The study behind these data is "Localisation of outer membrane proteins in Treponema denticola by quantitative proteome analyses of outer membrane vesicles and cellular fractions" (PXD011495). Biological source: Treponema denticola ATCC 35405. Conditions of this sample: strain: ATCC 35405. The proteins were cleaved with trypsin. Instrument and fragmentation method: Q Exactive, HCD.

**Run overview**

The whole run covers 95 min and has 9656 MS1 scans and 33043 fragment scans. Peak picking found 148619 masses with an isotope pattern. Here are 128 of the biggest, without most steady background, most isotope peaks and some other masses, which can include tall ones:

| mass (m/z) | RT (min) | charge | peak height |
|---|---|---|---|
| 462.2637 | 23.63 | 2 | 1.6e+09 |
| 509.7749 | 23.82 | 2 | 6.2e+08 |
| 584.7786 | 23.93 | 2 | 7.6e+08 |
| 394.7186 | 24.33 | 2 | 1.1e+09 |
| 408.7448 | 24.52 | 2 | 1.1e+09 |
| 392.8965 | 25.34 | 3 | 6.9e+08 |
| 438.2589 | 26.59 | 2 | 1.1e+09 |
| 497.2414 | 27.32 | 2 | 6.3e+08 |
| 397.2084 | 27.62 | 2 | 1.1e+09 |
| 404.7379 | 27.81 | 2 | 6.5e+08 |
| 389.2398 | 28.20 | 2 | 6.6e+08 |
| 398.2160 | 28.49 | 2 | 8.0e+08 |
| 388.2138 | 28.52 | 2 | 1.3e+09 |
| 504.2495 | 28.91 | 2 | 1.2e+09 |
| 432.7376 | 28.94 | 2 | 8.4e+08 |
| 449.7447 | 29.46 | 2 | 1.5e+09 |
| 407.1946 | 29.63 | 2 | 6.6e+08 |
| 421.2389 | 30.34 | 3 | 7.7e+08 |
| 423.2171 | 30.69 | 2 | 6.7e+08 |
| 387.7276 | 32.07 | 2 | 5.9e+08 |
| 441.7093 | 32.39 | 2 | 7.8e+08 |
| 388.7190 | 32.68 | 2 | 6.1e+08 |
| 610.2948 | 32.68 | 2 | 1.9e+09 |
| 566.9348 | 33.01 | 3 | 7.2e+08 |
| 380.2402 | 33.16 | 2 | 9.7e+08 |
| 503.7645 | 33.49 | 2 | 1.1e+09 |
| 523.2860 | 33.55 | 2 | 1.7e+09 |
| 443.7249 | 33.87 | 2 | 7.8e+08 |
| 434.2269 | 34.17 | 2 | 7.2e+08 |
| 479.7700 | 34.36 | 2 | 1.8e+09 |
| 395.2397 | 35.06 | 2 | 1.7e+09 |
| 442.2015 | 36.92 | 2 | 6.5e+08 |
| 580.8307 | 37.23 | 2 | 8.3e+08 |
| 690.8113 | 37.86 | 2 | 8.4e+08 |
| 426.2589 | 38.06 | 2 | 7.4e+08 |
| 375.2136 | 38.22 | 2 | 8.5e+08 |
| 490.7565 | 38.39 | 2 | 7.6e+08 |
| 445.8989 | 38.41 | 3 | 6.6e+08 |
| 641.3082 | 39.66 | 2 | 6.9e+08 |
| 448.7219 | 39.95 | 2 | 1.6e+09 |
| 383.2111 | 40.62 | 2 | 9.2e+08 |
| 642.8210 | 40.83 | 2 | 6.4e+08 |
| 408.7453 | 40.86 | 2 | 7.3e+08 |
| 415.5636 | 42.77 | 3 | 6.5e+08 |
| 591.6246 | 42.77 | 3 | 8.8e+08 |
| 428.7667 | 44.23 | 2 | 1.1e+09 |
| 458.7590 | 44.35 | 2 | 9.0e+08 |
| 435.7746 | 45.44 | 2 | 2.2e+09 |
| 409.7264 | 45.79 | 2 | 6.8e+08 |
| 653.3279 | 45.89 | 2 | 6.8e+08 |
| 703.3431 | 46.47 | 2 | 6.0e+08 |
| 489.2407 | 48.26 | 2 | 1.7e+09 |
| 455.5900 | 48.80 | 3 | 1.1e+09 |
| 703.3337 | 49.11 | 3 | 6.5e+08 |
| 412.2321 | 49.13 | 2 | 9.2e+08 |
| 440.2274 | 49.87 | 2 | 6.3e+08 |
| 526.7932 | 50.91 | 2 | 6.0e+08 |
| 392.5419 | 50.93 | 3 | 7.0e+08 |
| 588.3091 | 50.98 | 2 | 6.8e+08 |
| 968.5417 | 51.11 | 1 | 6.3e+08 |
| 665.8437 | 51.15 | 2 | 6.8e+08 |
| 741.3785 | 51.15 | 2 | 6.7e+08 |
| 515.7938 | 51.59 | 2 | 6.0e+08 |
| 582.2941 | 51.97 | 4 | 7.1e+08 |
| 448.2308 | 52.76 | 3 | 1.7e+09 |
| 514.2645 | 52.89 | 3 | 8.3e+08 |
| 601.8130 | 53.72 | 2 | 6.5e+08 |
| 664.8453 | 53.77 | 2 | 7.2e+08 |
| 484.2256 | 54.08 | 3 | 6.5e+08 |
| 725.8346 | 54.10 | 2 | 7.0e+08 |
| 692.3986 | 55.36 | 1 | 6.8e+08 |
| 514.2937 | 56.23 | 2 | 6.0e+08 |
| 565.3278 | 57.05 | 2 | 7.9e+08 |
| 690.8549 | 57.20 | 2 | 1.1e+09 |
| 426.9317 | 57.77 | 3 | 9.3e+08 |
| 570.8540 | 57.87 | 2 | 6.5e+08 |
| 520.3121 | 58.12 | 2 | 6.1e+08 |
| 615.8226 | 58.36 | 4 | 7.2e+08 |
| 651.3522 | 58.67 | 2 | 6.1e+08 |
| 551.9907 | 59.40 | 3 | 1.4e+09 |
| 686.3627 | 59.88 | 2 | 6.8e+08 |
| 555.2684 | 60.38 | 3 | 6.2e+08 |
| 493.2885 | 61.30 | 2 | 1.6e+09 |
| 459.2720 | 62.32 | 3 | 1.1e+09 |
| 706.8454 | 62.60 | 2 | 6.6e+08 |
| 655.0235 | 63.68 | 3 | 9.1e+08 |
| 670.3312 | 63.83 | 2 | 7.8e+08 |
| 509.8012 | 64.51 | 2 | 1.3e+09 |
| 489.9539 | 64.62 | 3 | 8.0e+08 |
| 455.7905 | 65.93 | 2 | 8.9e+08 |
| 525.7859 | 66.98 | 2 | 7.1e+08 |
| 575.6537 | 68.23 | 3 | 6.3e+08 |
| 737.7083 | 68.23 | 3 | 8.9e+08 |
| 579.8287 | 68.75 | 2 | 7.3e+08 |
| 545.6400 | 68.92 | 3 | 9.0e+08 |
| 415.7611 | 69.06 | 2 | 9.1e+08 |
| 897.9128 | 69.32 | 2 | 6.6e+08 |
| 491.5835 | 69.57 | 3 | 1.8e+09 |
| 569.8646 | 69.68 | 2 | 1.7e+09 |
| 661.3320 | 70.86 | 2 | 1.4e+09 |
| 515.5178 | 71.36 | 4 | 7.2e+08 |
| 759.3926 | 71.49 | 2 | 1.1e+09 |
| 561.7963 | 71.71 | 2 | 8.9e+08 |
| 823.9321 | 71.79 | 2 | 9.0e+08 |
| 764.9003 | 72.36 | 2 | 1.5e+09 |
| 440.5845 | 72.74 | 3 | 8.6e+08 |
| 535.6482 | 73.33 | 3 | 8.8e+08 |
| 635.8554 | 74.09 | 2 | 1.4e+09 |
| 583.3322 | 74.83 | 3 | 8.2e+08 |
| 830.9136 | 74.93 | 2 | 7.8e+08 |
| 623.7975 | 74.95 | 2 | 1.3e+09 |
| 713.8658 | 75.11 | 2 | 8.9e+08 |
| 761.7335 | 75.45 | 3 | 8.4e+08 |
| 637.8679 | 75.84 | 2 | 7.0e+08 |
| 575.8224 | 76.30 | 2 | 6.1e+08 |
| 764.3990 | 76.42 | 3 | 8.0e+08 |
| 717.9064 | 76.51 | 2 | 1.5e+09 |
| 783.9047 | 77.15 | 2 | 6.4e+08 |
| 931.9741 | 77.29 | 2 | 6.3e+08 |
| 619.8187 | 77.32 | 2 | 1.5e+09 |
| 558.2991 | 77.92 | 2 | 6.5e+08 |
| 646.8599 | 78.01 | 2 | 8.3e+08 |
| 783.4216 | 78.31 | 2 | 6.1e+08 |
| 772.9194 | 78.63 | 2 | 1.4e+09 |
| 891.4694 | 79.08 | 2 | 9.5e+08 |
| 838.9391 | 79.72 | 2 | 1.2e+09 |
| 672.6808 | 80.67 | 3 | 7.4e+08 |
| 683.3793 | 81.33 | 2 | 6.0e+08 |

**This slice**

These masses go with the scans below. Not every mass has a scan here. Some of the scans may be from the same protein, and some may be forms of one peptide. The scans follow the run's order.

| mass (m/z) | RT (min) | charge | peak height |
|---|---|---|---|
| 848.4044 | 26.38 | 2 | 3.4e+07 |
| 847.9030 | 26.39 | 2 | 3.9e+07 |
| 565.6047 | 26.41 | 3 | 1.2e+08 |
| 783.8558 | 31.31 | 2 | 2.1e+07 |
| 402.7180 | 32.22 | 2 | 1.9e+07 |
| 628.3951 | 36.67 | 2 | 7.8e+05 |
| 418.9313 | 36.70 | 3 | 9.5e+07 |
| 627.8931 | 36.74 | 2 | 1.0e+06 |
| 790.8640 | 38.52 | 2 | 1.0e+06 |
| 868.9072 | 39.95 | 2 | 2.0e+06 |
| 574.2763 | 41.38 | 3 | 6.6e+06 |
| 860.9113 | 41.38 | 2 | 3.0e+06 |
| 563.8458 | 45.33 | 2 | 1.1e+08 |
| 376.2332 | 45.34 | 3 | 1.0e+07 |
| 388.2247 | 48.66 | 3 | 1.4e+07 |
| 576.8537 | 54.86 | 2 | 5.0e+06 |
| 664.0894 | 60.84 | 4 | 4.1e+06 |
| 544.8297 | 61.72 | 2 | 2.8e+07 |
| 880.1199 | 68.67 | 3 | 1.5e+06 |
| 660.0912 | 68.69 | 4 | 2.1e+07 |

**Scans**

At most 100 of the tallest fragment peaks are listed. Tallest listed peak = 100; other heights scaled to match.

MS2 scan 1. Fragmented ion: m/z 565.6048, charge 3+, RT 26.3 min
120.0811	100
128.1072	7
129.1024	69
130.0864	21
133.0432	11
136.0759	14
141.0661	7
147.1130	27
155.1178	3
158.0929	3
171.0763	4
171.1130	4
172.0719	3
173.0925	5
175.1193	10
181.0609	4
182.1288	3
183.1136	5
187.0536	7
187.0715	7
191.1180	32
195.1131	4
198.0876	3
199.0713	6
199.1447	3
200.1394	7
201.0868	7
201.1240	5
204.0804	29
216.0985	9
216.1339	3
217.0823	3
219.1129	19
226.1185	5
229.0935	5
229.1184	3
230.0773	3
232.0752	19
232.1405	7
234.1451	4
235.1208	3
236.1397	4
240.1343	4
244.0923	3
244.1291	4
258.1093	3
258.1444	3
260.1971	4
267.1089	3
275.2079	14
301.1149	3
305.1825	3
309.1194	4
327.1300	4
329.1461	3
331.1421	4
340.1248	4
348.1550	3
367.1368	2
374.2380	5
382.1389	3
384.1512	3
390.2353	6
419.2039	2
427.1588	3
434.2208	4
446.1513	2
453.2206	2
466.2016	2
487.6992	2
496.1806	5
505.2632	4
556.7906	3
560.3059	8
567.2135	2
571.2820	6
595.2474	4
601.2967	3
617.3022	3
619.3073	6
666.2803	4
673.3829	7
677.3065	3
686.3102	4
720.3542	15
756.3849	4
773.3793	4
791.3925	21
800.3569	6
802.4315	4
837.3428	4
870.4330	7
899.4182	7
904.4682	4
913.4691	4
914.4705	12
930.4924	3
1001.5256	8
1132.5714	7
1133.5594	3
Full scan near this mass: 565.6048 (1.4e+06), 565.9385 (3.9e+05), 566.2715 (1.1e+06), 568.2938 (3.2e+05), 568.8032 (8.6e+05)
Peptide call: FAESQGGNIATNDDKK (0.99)
From: peptidylprolyl isomerase (TDE_1658, Q73M52)
Fragment assignments:
120.0811  Imm-F
129.1024  y1-H2O+
130.0864  y1-NH3+
147.1130  y1+
191.1180  a2+
219.1129  b2+
229.0935  GGN internal
244.1291  y4-H2O++
275.2079  y2+
348.1550  b3+
390.2353  y3+
446.1513  TNDD internal
505.2632  y4+
601.2967  y5-H2O+
619.3073  y5+
720.3542  y6+
773.3793  y7-H2O+
791.3925  y7+
904.4682  y8+
1132.5714  y11+

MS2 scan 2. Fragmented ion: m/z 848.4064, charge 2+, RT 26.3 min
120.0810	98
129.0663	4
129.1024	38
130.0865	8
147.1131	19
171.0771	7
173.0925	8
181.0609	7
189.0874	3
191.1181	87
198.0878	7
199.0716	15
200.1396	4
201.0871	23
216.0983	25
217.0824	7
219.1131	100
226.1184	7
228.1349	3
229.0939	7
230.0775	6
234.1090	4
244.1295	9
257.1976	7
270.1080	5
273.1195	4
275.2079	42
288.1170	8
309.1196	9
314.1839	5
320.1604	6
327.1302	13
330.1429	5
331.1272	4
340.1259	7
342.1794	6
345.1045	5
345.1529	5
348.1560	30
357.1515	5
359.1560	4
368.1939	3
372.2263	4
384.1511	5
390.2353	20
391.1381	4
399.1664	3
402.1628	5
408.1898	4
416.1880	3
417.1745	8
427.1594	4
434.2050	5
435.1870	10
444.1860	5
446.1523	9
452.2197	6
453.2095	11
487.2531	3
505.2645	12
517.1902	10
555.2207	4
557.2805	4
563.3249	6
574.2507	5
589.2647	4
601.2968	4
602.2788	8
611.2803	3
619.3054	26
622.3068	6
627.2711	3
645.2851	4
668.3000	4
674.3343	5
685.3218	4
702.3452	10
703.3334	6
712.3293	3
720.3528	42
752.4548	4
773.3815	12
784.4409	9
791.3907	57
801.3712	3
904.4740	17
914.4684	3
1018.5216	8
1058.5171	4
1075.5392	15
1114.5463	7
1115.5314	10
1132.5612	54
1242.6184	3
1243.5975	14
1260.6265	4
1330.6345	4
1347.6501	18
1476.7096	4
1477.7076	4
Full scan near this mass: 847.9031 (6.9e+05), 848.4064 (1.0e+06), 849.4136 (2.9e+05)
Peptide call: FAESQGGNIATNDDKK with an M+1 precursor (0.99)
From: peptidylprolyl isomerase (TDE_1658, Q73M52)
Fragment assignments:
120.0810  Imm-F
129.1024  y1-H2O+
130.0865  y1-NH3+
147.1131  y1+
173.0925  AT internal
189.0874  ES-CO internal
191.1181  a2+
198.0878  SQ-H2O internal
199.0716  ES-H2O internal
200.1396  NI-CO internal
201.0871  AE internal
216.0983  SQ internal
217.0824  ES internal
219.1131  b2+
228.1349  NI internal
229.0939  GGN internal
230.0775  ND internal
244.1295  DK internal
257.1976  y2-H2O+
270.1080  AES-H2O internal
273.1195  SQG internal
275.2079  y2+
288.1170  AES internal
320.1604  a3+
330.1429  b3-H2O+
331.1272  TND internal
342.1794  GGNI internal
345.1045  NDD internal
348.1560  b3+
357.1515  QGGN internal
359.1560  DDK internal
372.2263  y3-H2O+
390.2353  y3+
402.1628  ESQG internal
417.1745  b4-H2O+
435.1870  b4+
446.1523  TNDD internal
487.2531  y4-H2O+
505.2645  y4+
601.2968  y5-H2O+
602.2788  y5-NH3+
619.3054  y5+
622.3068  y12-NH3++
674.3343  y13++
702.3452  y6-H2O+
703.3334  y6-NH3+
720.3528  y6+
773.3815  y7-H2O+
791.3907  y7+
904.4740  y8+
1018.5216  y9+
1058.5171  y10-NH3+
1075.5392  y10+
1114.5463  y11-H2O+
1115.5314  y11-NH3+
1132.5612  y11+
1242.6184  y12-H2O+
1243.5975  y12-NH3+
1260.6265  y12+
1330.6345  y13-NH3+
1347.6501  y13+

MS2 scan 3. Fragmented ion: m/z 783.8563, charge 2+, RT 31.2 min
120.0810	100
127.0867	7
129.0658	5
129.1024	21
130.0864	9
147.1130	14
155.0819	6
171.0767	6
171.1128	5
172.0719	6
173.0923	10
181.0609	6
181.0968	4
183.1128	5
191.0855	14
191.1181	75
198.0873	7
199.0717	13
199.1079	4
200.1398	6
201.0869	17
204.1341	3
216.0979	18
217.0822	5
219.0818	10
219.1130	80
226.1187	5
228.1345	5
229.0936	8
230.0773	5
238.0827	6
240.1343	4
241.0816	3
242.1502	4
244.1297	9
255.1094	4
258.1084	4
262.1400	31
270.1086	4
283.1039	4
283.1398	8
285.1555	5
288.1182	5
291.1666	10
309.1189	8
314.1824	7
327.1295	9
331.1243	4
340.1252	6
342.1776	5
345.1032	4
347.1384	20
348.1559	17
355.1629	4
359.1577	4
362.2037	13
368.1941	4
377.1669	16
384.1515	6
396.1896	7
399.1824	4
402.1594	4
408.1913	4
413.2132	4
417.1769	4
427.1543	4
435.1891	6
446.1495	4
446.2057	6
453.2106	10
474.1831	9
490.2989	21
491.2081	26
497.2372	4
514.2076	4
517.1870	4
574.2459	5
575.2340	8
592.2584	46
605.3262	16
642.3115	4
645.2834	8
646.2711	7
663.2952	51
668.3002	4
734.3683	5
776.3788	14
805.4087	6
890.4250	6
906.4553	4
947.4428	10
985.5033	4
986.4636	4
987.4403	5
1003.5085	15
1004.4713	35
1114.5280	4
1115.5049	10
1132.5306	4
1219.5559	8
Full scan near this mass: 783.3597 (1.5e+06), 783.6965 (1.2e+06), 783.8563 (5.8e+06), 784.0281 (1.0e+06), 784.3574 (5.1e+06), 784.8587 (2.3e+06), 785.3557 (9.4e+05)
Against scan 1, the neutral mass is about 128.09 Da lighter. Recurring here: scan 1's b2+, b3+ and y1+. Moved by the same mass: that scan's y3+ to 262.1400 (y2+ here), y4+ to 377.1669 (y3+ here), y5+ to 491.2081 (y4+ here), y6+ to 592.2584 (y5+ here), y7+ to 663.2952 (y6+ here).
Peptide call: FAESQGGNIATNDDK (0.99)
From: peptidylprolyl isomerase (TDE_1658, Q73M52)
Fragment assignments:
120.0810  Imm-F
129.1024  y1-H2O+
130.0864  y1-NH3+
147.1130  y1+
155.0819  AT-H2O internal
172.0719  GN internal
173.0923  AT internal
191.1181  a2+
198.0873  SQ-H2O internal
199.0717  ES-H2O internal
200.1398  NI-CO internal
201.0869  AE internal
216.0979  SQ internal
217.0822  ES internal
219.1130  b2+
228.1345  NI internal
229.0936  GGN internal
230.0773  ND internal
244.1297  y2-H2O+
262.1400  y2+
270.1086  AES-H2O internal
285.1555  GNI internal
288.1182  AES internal
331.1243  TND internal
342.1776  GGNI internal
345.1032  NDD internal
348.1559  b3+
359.1577  y3-H2O+
377.1669  y3+
402.1594  ESQG internal
417.1769  b4-H2O+
435.1891  b4+
446.1495  TNDD internal
474.1831  y4-NH3+
491.2081  y4+
574.2459  y5-H2O+
575.2340  y5-NH3+
592.2584  y5+
645.2834  y6-H2O+
646.2711  y6-NH3+
663.2952  y6+
776.3788  y7+
890.4250  y8+
947.4428  y9+
986.4636  y10-H2O+
987.4403  y10-NH3+
1004.4713  y10+
1115.5049  y11-NH3+
1132.5306  y11+
1219.5559  y12+
Likely interfering peptide: M[Oxidation]AQVDDQGNLQEPTAEDKASGK (3+, m/z 783.36): y2+ 204.1341, b2+ 219.0818, y3+ 291.1666, b3+ 347.1384, y4+ 362.2037, b4+ 446.2057, y5+ 490.2989, y6+ 605.3262, y7+ 734.3683, y8+ 805.4087, y9+ 906.4553, y10+ 1003.5085

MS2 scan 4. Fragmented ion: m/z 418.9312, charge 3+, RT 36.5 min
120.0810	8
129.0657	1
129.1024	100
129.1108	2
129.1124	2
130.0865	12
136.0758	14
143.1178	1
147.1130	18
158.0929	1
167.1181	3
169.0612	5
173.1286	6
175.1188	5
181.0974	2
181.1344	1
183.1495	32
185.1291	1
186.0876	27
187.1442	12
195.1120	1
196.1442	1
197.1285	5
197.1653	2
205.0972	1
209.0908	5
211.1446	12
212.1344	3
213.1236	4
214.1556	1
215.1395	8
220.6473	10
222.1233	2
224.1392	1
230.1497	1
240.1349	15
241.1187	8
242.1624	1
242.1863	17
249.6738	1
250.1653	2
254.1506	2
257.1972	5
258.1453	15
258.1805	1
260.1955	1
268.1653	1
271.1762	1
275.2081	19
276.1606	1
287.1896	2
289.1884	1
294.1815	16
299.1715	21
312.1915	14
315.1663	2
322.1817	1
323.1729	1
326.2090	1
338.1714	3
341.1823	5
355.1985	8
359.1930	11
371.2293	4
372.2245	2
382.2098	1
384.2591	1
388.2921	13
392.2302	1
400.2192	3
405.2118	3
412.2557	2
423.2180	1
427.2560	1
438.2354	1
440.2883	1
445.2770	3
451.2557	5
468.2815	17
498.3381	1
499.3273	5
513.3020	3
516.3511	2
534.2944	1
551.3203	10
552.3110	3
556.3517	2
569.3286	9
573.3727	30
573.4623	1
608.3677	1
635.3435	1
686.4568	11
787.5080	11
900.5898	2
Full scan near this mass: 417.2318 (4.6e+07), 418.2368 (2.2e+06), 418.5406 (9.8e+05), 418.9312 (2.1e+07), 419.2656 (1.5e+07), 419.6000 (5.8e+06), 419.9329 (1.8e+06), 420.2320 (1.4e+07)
Peptide call: KEPITLGQLKK (0.99)
From: peptidylprolyl isomerase (TDE_1658, Q73M52)
Fragment assignments:
129.1024  y1-H2O+
130.0865  y1-NH3+
147.1130  y1+
230.1497  a2+
240.1349  b2-H2O+
241.1187  b2-NH3+
250.1653  y4-NH3++
257.1972  y2-H2O+
258.1453  b2+
258.1805  y2-NH3+
275.2081  y2+
276.1606  b5-H2O++
287.1896  y5++
294.1815  PIT-H2O internal
299.1715  LGQ internal
312.1915  PIT internal
338.1714  b3-NH3+
355.1985  b3+
388.2921  y3+
400.2192  TLGQ internal
412.2557  LGQL internal
440.2883  a4+
451.2557  b4-NH3+
468.2815  b4+
498.3381  y4-H2O+
499.3273  y9++
516.3511  y4+
551.3203  b5-H2O+
556.3517  y5-NH3+
569.3286  b5+
573.3727  y5+
686.4568  y6+
787.5080  y7+
900.5898  y8+

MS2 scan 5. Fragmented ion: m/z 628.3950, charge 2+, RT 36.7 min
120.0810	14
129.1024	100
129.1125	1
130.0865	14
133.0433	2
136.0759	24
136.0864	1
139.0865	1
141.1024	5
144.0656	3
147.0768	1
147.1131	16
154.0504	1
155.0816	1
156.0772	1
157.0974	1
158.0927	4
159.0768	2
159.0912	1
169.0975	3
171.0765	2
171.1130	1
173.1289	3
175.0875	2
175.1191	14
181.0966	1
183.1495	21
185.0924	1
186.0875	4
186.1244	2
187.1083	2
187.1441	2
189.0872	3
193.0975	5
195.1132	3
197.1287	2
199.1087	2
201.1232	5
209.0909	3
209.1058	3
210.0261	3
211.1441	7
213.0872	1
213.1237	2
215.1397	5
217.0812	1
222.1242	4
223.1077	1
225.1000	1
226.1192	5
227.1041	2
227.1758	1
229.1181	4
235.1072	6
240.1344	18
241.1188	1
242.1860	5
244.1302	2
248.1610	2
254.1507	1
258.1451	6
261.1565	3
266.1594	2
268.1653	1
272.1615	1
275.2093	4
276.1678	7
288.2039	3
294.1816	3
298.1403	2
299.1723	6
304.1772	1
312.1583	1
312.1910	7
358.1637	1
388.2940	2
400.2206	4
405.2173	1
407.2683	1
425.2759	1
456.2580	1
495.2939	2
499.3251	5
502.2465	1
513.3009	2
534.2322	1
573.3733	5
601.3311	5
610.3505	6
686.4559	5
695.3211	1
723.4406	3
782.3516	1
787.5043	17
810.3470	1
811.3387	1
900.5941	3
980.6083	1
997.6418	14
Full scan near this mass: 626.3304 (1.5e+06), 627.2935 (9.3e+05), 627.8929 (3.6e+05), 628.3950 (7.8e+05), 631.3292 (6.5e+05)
Peptide call: KEPITLGQLKK with an M+1 precursor (0.99)
From: peptidylprolyl isomerase (TDE_1658, Q73M52)
Fragment assignments:
129.1024  y1-H2O+
130.0865  y1-NH3+
147.1131  y1+
240.1344  b2-H2O+
241.1188  b2-NH3+
254.1507  TLG-H2O internal
258.1451  b2+
272.1615  TLG internal
275.2093  y2+
294.1816  PIT-H2O internal
299.1723  LGQ internal
312.1910  PIT internal
388.2940  y3+
400.2206  TLGQ internal
425.2759  PITL internal
499.3251  y9++
573.3733  y5+
686.4559  y6+
787.5043  y7+
900.5941  y8+
980.6083  y9-NH3+
997.6418  y9+

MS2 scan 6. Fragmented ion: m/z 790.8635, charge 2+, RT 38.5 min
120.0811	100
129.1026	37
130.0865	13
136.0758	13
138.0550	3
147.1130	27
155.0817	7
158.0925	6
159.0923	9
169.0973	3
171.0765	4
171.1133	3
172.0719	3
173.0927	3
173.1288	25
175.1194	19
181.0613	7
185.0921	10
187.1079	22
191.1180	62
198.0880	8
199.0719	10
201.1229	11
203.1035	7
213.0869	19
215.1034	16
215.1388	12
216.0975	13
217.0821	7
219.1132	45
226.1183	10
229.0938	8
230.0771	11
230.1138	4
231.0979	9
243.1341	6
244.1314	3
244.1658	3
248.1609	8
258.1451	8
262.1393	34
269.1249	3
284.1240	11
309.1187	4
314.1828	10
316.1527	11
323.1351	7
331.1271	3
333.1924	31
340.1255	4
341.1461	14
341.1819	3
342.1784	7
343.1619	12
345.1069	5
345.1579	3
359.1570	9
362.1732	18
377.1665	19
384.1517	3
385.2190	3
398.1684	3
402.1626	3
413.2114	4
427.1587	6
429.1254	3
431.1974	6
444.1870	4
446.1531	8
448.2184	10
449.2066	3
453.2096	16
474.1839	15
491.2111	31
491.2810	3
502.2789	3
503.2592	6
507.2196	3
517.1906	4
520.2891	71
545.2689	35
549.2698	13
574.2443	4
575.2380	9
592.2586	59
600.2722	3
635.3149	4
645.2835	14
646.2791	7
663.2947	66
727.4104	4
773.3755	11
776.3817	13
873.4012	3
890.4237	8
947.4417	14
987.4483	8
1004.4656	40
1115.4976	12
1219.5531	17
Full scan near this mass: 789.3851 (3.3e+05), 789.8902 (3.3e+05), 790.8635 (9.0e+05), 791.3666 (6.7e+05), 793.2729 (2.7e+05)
Relative to scan 3, this peptide measures about 14.01 Da heavier. Recurring here: that scan's y4+, y5+, y6+, y7+, y8+, y9+, y10+ and y12+. Moved by the same mass: scan 3's b3+ to 362.1732, b4+ to 449.2066.
Peptide call: FAE[Methyl]SQGGNIATNDDK (0.90)
From: peptidylprolyl isomerase (TDE_1658, Q73M52)
Fragment assignments:
120.0811  Imm-F
129.1026  y1-H2O+
130.0865  y1-NH3+
147.1130  y1+
155.0817  AT-H2O internal
172.0719  GN internal
173.0927  AT internal
187.1079  AE[Methyl]-CO internal
191.1180  a2+
198.0880  SQ-H2O internal
203.1035  E[Methyl]S-CO internal
213.0869  E[Methyl]S-H2O internal
215.1034  AE[Methyl] internal
216.0975  SQ internal
219.1132  b2+
229.0938  GGN internal
230.0771  ND internal
231.0979  E[Methyl]S internal
244.1314  y2-H2O+
262.1393  y2+
331.1271  TND internal
342.1784  GGNI internal
345.1069  NDD internal
359.1570  y3-H2O+
362.1732  b3+
377.1665  y3+
402.1626  ATND internal
431.1974  b4-H2O+
446.1531  TNDD internal
449.2066  b4+
474.1839  y4-NH3+
491.2111  y4+
574.2443  y5-H2O+
575.2380  y5-NH3+
592.2586  y5+
645.2835  y6-H2O+
663.2947  y6+
776.3817  y7+
873.4012  y8-NH3+
890.4237  y8+
947.4417  y9+
987.4483  y10-NH3+
1004.4656  y10+
1115.4976  y11-NH3+
1219.5531  y12+

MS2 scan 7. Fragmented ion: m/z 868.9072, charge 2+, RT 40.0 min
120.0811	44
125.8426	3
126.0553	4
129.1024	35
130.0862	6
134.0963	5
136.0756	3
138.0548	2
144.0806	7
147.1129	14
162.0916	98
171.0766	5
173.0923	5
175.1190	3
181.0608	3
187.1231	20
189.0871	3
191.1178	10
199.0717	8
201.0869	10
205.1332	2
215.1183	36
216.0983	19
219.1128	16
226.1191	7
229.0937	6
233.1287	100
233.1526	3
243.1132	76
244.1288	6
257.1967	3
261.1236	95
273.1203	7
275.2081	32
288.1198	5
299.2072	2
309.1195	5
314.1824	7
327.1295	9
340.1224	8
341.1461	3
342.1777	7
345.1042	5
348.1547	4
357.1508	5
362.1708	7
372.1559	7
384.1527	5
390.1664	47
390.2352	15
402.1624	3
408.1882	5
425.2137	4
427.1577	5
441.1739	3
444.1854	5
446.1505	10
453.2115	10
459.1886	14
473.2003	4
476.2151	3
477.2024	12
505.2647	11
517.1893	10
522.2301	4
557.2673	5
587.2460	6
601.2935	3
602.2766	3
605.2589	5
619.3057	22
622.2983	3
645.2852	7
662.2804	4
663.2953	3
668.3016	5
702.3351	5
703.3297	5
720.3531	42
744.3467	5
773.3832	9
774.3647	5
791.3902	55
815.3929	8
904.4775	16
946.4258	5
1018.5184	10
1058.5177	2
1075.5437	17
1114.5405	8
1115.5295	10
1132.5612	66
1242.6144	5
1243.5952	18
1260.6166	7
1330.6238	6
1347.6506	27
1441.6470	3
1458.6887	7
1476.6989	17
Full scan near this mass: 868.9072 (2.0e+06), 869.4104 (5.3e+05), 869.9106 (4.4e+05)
Compared with scan 1, this peptide measures about 42.01 Da heavier. The peaks in common include scan 1's y2+, y3+, y4+, y5+, y6+, y7+, y8+ and y11+. Shifted by that mass: that scan's b2+ to 261.1236, b3+ to 390.1664.
Peptide call: [Acetyl]-FAESQGGNIATNDDKK (0.85)
From: peptidylprolyl isomerase (TDE_1658, Q73M52)
Fragment assignments:
120.0811  Imm-F
129.1024  y1-H2O+
130.0862  y1-NH3+
147.1129  y1+
162.0916  a1+
173.0923  AT internal
201.0869  AE internal
216.0983  SQ internal
229.0937  GGN internal
233.1287  a2+
243.1132  b2-H2O+
244.1288  DK internal
257.1967  y2-H2O+
261.1236  b2+
273.1203  SQG internal
275.2081  y2+
288.1198  AES internal
342.1777  GGNI internal
345.1042  NDD internal
357.1508  QGGN internal
362.1708  a3+
372.1559  b3-H2O+
390.1664  b3+
390.2352  y3+
402.1624  ESQG internal
446.1505  TNDD internal
459.1886  b4-H2O+
473.2003  NDDK internal
477.2024  b4+
505.2647  y4+
587.2460  b5-H2O+
601.2935  y5-H2O+
602.2766  y5-NH3+
605.2589  b5+
619.3057  y5+
622.2983  y12-NH3++
662.2804  b6+
703.3297  y6-NH3+
720.3531  y6+
773.3832  y7-H2O+
774.3647  y15++
791.3902  y7+
904.4775  y8+
946.4258  b9+
1018.5184  y9+
1058.5177  y10-NH3+
1075.5437  y10+
1114.5405  y11-H2O+
1115.5295  y11-NH3+
1132.5612  y11+
1242.6144  y12-H2O+
1243.5952  y12-NH3+
1260.6166  y12+
1330.6238  y13-NH3+
1347.6506  y13+
1458.6887  y14-H2O+
1476.6989  y14+

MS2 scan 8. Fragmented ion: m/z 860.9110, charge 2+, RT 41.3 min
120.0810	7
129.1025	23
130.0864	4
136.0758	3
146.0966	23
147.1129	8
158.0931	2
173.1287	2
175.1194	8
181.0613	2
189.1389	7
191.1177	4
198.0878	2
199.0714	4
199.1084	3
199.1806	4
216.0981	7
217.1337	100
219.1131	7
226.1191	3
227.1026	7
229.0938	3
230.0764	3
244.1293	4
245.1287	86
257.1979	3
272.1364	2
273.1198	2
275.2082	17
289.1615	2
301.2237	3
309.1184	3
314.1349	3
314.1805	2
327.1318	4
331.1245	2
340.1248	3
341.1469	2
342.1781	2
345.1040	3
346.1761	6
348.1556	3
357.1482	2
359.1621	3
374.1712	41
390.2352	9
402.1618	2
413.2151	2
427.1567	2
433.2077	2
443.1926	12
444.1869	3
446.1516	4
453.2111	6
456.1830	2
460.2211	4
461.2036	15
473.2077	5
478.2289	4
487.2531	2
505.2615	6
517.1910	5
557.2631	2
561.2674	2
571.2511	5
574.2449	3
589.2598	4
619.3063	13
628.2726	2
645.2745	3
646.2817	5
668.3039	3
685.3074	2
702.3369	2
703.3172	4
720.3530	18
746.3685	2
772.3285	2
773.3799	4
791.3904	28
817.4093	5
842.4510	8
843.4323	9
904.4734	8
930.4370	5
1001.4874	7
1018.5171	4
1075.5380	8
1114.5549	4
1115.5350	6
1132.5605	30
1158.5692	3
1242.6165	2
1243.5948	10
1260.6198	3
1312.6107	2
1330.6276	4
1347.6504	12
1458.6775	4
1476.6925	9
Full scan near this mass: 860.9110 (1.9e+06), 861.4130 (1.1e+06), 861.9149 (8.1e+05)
Relative to scan 1, the neutral mass is about 26.01 Da heavier. The peaks in common include scan 1's y2+, y3+, y4+, y5+, y6+, y7+, y8+ and y11+. Moved by the same mass: that scan's b2+ to 245.1287, b3+ to 374.1712.
Peptide call: [Delta:H(2)C(2)]-FAESQGGNIATNDDKK (0.85)
From: peptidylprolyl isomerase (TDE_1658, Q73M52)
Fragment assignments:
120.0810  Imm-F
129.1025  y1-H2O+
130.0864  y1-NH3+
146.0966  a1+
147.1129  y1+
198.0878  SQ-H2O internal
216.0981  SQ internal
217.1337  a2+
229.0938  GGN internal
230.0764  ND internal
244.1293  DK internal
245.1287  b2+
257.1979  y2-H2O+
273.1198  SQG internal
275.2082  y2+
331.1245  TND internal
342.1781  GGNI internal
345.1040  NDD internal
346.1761  a3+
374.1712  b3+
390.2352  y3+
402.1618  ESQG internal
433.2077  a4+
443.1926  b4-H2O+
446.1516  TNDD internal
461.2036  b4+
487.2531  y4-H2O+
505.2615  y4+
561.2674  a5+
571.2511  b5-H2O+
589.2598  b5+
619.3063  y5+
628.2726  b6-H2O+
646.2817  b6+
702.3369  y6-H2O+
720.3530  y6+
773.3799  y7-H2O+
791.3904  y7+
904.4734  y8+
930.4370  b9+
1018.5171  y9+
1075.5380  y10+
1114.5549  y11-H2O+
1115.5350  y11-NH3+
1132.5605  y11+
1242.6165  y12-H2O+
1243.5948  y12-NH3+
1260.6198  y12+
1330.6276  y13-NH3+
1347.6504  y13+
1458.6775  y14-H2O+
1476.6925  y14+

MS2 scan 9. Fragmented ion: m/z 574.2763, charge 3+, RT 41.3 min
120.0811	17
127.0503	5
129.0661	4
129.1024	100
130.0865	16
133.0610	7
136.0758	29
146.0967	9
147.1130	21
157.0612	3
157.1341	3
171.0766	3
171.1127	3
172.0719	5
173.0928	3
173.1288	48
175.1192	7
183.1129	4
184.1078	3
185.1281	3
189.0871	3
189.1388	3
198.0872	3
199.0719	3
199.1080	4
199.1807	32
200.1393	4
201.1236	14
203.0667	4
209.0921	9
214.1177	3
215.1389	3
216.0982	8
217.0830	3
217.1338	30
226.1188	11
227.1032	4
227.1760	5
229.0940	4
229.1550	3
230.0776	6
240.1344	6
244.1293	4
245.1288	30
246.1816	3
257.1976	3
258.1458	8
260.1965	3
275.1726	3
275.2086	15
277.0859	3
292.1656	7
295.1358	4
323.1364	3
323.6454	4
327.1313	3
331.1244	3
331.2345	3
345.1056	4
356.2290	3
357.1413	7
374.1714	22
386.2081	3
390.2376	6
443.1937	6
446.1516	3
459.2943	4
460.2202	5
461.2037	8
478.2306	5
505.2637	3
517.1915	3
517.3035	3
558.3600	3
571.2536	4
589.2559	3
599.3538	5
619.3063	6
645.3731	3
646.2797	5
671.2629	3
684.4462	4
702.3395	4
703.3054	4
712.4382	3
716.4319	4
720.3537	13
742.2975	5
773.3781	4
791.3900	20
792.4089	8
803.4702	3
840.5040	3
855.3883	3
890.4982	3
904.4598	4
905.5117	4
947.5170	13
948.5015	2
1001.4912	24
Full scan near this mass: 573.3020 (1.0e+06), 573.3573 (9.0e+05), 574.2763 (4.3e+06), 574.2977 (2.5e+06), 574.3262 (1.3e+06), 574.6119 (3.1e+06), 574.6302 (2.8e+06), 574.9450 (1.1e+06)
The same neutral mass as scan 8, in a different charge state and at about the same time. The peaks in common include that scan's b6+, y1+, y2+, y3+, y4+, y5+, y6+ and y7+.
Peptide call: [Delta:H(2)C(2)]-FAESQGGNIATNDDKK (0.90)
From: peptidylprolyl isomerase (TDE_1658, Q73M52)
Fragment assignments:
120.0811  Imm-F
129.1024  y1-H2O+
130.0865  y1-NH3+
146.0967  a1+
147.1130  y1+
217.1338  a2+
229.0940  GGN internal
244.1293  y4-H2O++
245.1288  b2+
257.1976  y2-H2O+
275.2086  y2+
331.1244  TND internal
345.1056  NDD internal
374.1714  b3+
390.2376  y3+
443.1937  b4-H2O+
446.1516  TNDD internal
461.2037  b4+
505.2637  y4+
571.2536  b5-H2O+
619.3063  y5+
646.2797  b6+
702.3395  y6-H2O+
703.3054  b7+
720.3537  y6+
773.3781  y7-H2O+
791.3900  y7+
1001.4912  y9-NH3+

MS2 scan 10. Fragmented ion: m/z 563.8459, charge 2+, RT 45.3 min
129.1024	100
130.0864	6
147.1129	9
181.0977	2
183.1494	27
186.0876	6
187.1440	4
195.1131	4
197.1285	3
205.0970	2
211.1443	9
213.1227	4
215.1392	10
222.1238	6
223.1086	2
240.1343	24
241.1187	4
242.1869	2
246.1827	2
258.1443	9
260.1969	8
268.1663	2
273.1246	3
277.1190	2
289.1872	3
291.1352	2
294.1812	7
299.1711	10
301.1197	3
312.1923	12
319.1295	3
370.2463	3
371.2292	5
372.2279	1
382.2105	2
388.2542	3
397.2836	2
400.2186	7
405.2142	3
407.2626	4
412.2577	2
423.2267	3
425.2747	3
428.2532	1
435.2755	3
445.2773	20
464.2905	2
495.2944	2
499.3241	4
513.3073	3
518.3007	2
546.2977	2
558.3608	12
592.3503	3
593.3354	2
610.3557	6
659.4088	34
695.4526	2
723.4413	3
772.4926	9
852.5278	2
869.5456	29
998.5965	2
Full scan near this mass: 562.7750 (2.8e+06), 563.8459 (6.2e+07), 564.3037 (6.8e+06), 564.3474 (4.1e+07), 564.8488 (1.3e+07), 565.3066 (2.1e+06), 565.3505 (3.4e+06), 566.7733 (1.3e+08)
Relative to scan 4, this peptide measures about 128.09 Da lighter. The peaks in common include scan 4's b2+ and y1+. Moved by the same mass: scan 4's y3+ to 260.1969 (y2+ here), y4+ to 388.2542 (y3+ here), y5+ to 445.2773 (y4+ here), y6+ to 558.3608 (y5+ here), y7+ to 659.4088 (y6+ here).
Peptide call: KEPITLGQLK (0.99)
From: peptidylprolyl isomerase (TDE_1658, Q73M52)
Fragment assignments:
129.1024  y1-H2O+
130.0864  y1-NH3+
147.1129  y1+
240.1343  b2-H2O+
241.1187  b2-NH3+
242.1869  y2-H2O+
258.1443  b2+
260.1969  y2+
294.1812  PIT-H2O internal
299.1711  LGQ internal
312.1923  PIT internal
370.2463  y3-H2O+
371.2292  y3-NH3+
388.2542  y3+
400.2186  TLGQ internal
412.2577  LGQL internal
425.2747  PITL internal
428.2532  y4-NH3+
435.2755  y8++
445.2773  y4+
558.3608  y5+
610.3557  PITLGQ internal
659.4088  y6+
772.4926  y7+
869.5456  y8+
998.5965  y9+

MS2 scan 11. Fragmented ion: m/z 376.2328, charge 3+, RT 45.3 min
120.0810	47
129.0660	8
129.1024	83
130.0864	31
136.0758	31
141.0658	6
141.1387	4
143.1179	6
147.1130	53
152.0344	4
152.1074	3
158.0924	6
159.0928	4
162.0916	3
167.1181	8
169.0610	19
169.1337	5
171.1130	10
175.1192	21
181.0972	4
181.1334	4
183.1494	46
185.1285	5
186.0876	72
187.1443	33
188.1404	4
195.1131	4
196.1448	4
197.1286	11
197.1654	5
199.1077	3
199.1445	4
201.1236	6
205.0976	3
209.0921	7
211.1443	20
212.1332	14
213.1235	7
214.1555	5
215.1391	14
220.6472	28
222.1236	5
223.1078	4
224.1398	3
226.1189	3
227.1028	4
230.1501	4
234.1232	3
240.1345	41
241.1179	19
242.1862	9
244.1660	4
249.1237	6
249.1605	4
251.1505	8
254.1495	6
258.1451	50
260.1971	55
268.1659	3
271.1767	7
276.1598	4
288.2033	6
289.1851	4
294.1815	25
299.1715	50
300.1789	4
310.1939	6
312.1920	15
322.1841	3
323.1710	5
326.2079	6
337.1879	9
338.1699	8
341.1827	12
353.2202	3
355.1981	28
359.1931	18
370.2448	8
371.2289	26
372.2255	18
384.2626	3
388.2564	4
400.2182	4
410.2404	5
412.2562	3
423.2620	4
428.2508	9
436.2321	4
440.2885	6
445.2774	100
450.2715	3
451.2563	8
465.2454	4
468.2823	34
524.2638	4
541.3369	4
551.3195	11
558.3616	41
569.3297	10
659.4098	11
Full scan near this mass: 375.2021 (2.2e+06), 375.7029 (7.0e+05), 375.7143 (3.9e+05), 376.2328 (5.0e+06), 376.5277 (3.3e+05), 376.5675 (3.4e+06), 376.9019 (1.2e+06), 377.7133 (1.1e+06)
Same neutral mass as scan 10, at another charge and at about the same time. The peaks in common include scan 10's b2+, y1+, y2+, y3+, y4+, y5+ and y6+.
Peptide call: KEPITLGQLK (0.99)
From: peptidylprolyl isomerase (TDE_1658, Q73M52)
Fragment assignments:
129.1024  y1-H2O+
130.0864  y1-NH3+
147.1130  y1+
230.1501  a2+
240.1345  b2-H2O+
241.1179  b2-NH3+
242.1862  y2-H2O+
258.1451  b2+
260.1971  y2+
276.1598  b5-H2O++
294.1815  PIT-H2O internal
299.1715  LGQ internal
312.1920  PIT internal
337.1879  b3-H2O+
338.1699  b3-NH3+
355.1981  b3+
370.2448  y3-H2O+
371.2289  y3-NH3+
388.2564  y3+
400.2182  TLGQ internal
412.2562  LGQL internal
428.2508  y4-NH3+
440.2885  a4+
445.2774  y4+
450.2715  b4-H2O+
451.2563  b4-NH3+
468.2823  b4+
541.3369  y5-NH3+
551.3195  b5-H2O+
558.3616  y5+
569.3297  b5+
659.4098  y6+

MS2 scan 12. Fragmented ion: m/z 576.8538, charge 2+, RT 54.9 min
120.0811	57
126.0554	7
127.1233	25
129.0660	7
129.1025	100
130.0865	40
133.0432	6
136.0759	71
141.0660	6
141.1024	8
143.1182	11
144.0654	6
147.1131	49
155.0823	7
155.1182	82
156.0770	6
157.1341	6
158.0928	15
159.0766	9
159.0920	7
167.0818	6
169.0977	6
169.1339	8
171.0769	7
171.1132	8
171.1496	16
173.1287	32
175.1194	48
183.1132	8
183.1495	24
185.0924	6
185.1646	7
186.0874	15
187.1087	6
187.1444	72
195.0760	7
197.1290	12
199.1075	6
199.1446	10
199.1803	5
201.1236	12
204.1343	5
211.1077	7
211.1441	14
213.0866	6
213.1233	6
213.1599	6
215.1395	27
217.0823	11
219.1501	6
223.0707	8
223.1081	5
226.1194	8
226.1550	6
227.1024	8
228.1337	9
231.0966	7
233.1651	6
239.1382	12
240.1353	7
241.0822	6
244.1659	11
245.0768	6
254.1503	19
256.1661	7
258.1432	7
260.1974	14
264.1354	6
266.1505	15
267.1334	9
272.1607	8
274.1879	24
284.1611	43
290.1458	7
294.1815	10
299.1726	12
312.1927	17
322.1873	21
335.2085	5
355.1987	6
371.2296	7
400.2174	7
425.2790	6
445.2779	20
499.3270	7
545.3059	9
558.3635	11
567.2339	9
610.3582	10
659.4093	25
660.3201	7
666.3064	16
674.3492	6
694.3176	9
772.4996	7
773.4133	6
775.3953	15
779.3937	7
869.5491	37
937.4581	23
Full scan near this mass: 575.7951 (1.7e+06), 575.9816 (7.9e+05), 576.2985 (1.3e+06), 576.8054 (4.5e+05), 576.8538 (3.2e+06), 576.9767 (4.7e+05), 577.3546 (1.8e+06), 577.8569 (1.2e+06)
Relative to scan 10, the neutral mass is about 26.02 Da heavier. Recurring here: scan 10's y1+, y2+, y4+, y5+, y6+, y7+ and y8+. Shifted by that mass: that scan's b2+ to 284.1611.
Peptide call: [Delta:H(2)C(2)]-KEPITLGQLK (0.90)
From: peptidylprolyl isomerase (TDE_1658, Q73M52)
Fragment assignments:
127.1233  a1+
129.1025  y1-H2O+
130.0865  y1-NH3+
147.1131  y1+
155.1182  b1+
254.1503  TLG-H2O internal
256.1661  a2+
260.1974  y2+
266.1505  b2-H2O+
267.1334  b2-NH3+
272.1607  TLG internal
284.1611  b2+
294.1815  PIT-H2O internal
299.1726  LGQ internal
312.1927  PIT internal
371.2296  y3-NH3+
400.2174  TLGQ internal
425.2790  PITL internal
445.2779  y4+
558.3635  y5+
610.3582  PITLGQ internal
659.4093  y6+
772.4996  y7+
869.5491  y8+

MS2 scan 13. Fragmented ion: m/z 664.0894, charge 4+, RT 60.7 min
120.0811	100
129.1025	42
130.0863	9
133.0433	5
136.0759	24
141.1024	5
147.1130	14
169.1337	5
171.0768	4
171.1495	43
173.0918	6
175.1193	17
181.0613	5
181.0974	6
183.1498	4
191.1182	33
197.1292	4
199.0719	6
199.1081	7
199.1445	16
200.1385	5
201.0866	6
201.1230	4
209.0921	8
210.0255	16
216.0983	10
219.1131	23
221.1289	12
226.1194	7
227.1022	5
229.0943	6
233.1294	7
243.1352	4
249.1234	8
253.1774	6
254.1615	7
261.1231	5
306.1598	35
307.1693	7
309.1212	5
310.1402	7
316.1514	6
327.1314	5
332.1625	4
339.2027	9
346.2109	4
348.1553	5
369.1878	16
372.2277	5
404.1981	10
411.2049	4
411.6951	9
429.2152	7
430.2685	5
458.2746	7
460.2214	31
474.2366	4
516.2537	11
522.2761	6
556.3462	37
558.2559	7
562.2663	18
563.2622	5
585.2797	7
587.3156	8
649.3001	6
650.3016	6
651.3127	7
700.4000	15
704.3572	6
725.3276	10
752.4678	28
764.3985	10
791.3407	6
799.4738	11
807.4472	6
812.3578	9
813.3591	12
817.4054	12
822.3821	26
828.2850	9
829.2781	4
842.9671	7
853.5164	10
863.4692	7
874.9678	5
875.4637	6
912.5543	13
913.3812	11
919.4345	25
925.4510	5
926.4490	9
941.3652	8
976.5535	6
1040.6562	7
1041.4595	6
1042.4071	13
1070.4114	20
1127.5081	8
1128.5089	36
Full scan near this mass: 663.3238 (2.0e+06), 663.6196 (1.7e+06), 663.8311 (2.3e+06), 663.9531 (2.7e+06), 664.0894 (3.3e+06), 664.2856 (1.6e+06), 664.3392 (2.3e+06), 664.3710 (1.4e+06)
Peptide call: FAESQGGNIATNDDKKLVLESLM[Oxidation]R with an M+1 precursor (0.90)
From: peptidylprolyl isomerase (TDE_1658, Q73M52)
Fragment assignments:
120.0811  Imm-F
175.1193  y1+
191.1182  a2+
219.1131  b2+
348.1553  b3+
458.2746  y4-CH4SO+
522.2761  y4+
587.3156  y5-CH4SO+
651.3127  y5+
700.4000  y6-CH4SO+
764.3985  y6+
791.3407  b8+
799.4738  y7-CH4SO+
842.9671  y15-CH4SO++
863.4692  y7+
874.9678  y15++
875.4637  y15++ M+1
912.5543  y8-CH4SO+
976.5535  y8+
1040.6562  y9-CH4SO+

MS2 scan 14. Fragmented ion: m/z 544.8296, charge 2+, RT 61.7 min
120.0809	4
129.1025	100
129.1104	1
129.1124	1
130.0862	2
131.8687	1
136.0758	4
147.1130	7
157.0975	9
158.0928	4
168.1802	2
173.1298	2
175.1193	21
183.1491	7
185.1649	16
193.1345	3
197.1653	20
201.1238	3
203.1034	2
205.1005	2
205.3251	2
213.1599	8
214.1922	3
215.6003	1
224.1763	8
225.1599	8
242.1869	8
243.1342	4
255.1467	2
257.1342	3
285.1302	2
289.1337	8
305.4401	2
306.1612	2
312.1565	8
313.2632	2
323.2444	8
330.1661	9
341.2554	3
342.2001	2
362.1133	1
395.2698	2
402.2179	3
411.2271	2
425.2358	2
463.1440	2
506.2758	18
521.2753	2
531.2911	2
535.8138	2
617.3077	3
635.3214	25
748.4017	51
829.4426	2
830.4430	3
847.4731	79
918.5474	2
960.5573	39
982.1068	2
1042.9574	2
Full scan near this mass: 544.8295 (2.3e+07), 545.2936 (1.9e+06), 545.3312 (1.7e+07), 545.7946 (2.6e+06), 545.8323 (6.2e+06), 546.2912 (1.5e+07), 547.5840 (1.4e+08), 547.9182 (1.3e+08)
Peptide call: KLVLESLMR (0.99)
From: peptidylprolyl isomerase (TDE_1658, Q73M52)
Fragment assignments:
129.1124  Imm-R
158.0928  y1-NH3+
173.1298  SL-CO internal
175.1193  y1+
185.1649  LV-CO internal
201.1238  SL internal
213.1599  LV internal
214.1922  a2+
224.1763  b2-H2O+
225.1599  b2-NH3+
242.1869  b2+
243.1342  LE internal
289.1337  y2-NH3+
306.1612  y2+
312.1565  LES-H2O internal
313.2632  a3+
323.2444  b3-H2O+
330.1661  LES internal
341.2554  b3+
402.2179  y3-NH3+
506.2758  y4+
617.3077  y5-H2O+
635.3214  y5+
748.4017  y6+
830.4430  y7-NH3+
847.4731  y7+
960.5573  y8+

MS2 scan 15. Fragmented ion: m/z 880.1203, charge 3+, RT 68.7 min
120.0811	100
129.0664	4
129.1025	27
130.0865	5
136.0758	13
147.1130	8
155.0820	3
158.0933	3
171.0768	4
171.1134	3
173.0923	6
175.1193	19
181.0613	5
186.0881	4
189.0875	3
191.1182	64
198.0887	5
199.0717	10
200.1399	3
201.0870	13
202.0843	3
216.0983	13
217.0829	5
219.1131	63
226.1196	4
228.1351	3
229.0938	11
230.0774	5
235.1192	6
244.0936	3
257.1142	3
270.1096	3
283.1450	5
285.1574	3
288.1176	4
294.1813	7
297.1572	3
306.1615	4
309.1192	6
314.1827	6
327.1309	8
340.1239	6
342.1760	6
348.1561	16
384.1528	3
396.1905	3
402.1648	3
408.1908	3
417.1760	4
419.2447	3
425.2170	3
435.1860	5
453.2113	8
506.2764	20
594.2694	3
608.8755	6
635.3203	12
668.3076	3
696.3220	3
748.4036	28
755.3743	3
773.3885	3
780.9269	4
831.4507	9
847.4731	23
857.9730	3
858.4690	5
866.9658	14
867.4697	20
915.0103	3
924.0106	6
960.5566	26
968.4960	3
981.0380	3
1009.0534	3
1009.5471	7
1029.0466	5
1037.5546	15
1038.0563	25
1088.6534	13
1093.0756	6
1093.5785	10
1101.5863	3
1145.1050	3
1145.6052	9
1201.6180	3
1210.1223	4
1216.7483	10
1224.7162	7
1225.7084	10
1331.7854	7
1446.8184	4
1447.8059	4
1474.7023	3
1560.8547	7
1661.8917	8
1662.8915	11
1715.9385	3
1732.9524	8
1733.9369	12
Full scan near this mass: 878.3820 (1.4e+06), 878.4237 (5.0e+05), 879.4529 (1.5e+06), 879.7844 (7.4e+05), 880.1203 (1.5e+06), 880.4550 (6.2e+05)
Peptide call: FAESQGGNIATNDDKKLVLESLMR with an M+2 precursor (0.99)
From: peptidylprolyl isomerase (TDE_1658, Q73M52)
Fragment assignments:
120.0811  Imm-F
155.0820  AT-H2O internal
158.0933  y1-NH3+
173.0923  AT internal
175.1193  y1+
186.0881  QG internal
189.0875  ES-CO internal
191.1182  a2+
198.0887  SQ-H2O internal
199.0717  ES-H2O internal
200.1399  NI-CO internal
201.0870  AE internal
202.0843  ND-CO internal
216.0983  SQ internal
217.0829  ES internal
219.1131  b2+
228.1351  NI internal
229.0938  GGN internal
230.0774  ND internal
270.1096  AES-H2O internal
285.1574  GNI internal
288.1176  AES internal
306.1615  y2+
342.1760  GGNI internal
348.1561  b3+
402.1648  ESQG internal
417.1760  b4-H2O+
419.2447  y3+
435.1860  b4+
506.2764  y4+
608.8755  y10++
635.3203  y5+
748.4036  y6+
780.9269  y13++
831.4507  y14++
847.4731  y7+
866.9658  y15++
867.4697  y15++ M+1
960.5566  y8+
1009.0534  y18++
1009.5471  y18++ M+1
1029.0466  y19-NH3++
1037.5546  y19++
1038.0563  y19++ M+1
1088.6534  y9+
1093.0756  y20-NH3++
1093.5785  y20-NH3++ M+1
1101.5863  y20++
1145.1050  y21++
1145.6052  y21++ M+1
1216.7483  y10+
1331.7854  y11+
1560.8547  y13+
1661.8917  y14+
1662.8915  y14+ M+1

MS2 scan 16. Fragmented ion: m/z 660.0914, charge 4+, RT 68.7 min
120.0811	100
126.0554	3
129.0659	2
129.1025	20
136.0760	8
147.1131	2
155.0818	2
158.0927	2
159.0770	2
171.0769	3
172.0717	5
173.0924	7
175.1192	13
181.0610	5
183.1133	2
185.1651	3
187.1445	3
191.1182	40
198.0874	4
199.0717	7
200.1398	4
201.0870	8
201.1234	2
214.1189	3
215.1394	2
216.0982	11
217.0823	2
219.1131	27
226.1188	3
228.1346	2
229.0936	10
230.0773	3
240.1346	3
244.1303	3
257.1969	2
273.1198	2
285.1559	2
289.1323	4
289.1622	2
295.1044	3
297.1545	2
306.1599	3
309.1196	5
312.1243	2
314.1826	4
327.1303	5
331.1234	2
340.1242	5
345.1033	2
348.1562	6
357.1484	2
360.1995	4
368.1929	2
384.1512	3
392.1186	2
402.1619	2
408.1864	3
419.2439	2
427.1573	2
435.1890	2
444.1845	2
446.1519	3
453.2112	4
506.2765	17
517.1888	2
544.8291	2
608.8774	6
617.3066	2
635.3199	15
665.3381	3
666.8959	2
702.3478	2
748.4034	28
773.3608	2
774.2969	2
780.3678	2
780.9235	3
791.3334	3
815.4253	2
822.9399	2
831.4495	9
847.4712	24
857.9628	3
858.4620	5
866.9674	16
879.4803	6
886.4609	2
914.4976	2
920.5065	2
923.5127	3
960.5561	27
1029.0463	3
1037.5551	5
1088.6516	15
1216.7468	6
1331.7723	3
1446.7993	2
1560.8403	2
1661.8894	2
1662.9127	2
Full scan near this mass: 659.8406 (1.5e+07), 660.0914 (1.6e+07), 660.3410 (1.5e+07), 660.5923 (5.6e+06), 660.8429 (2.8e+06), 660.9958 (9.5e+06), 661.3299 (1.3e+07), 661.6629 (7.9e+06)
Peptide call: FAESQGGNIATNDDKKLVLESLMR with an M+1 precursor (0.99)
From: peptidylprolyl isomerase (TDE_1658, Q73M52)
Fragment assignments:
120.0811  Imm-F
155.0818  AT-H2O internal
158.0927  y1-NH3+
172.0717  GN internal
173.0924  AT internal
175.1192  y1+
183.1133  SL-H2O internal
191.1182  a2+
198.0874  SQ-H2O internal
199.0717  ES-H2O internal
200.1398  NI-CO internal
201.0870  AE internal
201.1234  SL internal
216.0982  SQ internal
217.0823  ES internal
219.1131  b2+
228.1346  NI internal
229.0936  GGN internal
230.0773  ND internal
244.1303  DK internal
257.1969  KK internal
273.1198  SQG internal
285.1559  GNI internal
289.1323  y2-NH3+
306.1599  y2+
331.1234  TND internal
345.1033  NDD internal
348.1562  b3+
402.1619  ESQG internal
419.2439  y3+
435.1890  b4+
446.1519  TNDD internal
506.2765  y4+
544.8291  y9++
608.8774  y10++
617.3066  y5-H2O+
635.3199  y5+
748.4034  y6+
780.9235  y13++
791.3334  b8+
822.9399  y14-NH3++
831.4495  y14++
847.4712  y7+
857.9628  y15-H2O++
858.4620  y15-NH3++
866.9674  y15++
914.4976  y16-H2O++
923.5127  y16++
960.5561  y8+
1029.0463  y19-NH3++
1037.5551  y19++
1088.6516  y9+
1216.7468  y10+
1331.7723  y11+
1446.7993  y12+
1560.8403  y13+
1661.8894  y14+

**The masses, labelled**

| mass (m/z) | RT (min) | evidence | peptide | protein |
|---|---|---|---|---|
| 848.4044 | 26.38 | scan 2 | FAESQGGNIATNDDKK with an M+1 precursor | peptidylprolyl isomerase (Q73M52) |
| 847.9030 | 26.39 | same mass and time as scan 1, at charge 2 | FAESQGGNIATNDDKK | peptidylprolyl isomerase (Q73M52) |
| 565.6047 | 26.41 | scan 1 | FAESQGGNIATNDDKK | peptidylprolyl isomerase (Q73M52) |
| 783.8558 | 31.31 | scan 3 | FAESQGGNIATNDDK | peptidylprolyl isomerase (Q73M52) |
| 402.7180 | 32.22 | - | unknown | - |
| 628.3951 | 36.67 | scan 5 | KEPITLGQLKK with an M+1 precursor | peptidylprolyl isomerase (Q73M52) |
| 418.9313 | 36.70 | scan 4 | KEPITLGQLKK | peptidylprolyl isomerase (Q73M52) |
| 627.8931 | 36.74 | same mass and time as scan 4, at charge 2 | KEPITLGQLKK | peptidylprolyl isomerase (Q73M52) |
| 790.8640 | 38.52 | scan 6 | FAE[Methyl]SQGGNIATNDDK | peptidylprolyl isomerase (Q73M52) |
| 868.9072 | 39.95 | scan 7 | [Acetyl]-FAESQGGNIATNDDKK | peptidylprolyl isomerase (Q73M52) |
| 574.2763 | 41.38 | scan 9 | [Delta:H(2)C(2)]-FAESQGGNIATNDDKK | peptidylprolyl isomerase (Q73M52) |
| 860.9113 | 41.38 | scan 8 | [Delta:H(2)C(2)]-FAESQGGNIATNDDKK | peptidylprolyl isomerase (Q73M52) |
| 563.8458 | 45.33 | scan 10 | KEPITLGQLK | peptidylprolyl isomerase (Q73M52) |
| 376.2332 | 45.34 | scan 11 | KEPITLGQLK | peptidylprolyl isomerase (Q73M52) |
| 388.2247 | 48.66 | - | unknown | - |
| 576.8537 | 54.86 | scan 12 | [Delta:H(2)C(2)]-KEPITLGQLK | peptidylprolyl isomerase (Q73M52) |
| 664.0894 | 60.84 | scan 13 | FAESQGGNIATNDDKKLVLESLM[Oxidation]R with an M+1 precursor | peptidylprolyl isomerase (Q73M52) |
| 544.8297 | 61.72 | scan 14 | KLVLESLMR | peptidylprolyl isomerase (Q73M52) |
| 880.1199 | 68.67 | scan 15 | FAESQGGNIATNDDKKLVLESLMR with an M+2 precursor | peptidylprolyl isomerase (Q73M52) |
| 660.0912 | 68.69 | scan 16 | FAESQGGNIATNDDKKLVLESLMR with an M+1 precursor | peptidylprolyl isomerase (Q73M52) |

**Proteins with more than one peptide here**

- Scans 1, 2, 3, 4, 5, 6, 7, 8, 9, 10, 11, 12, 13, 14, 15 and 16: 6 peptides of peptidylprolyl isomerase (TDE_1658, Q73M52). These scans cover residues 35-45 and 49-72 of its 358 residues.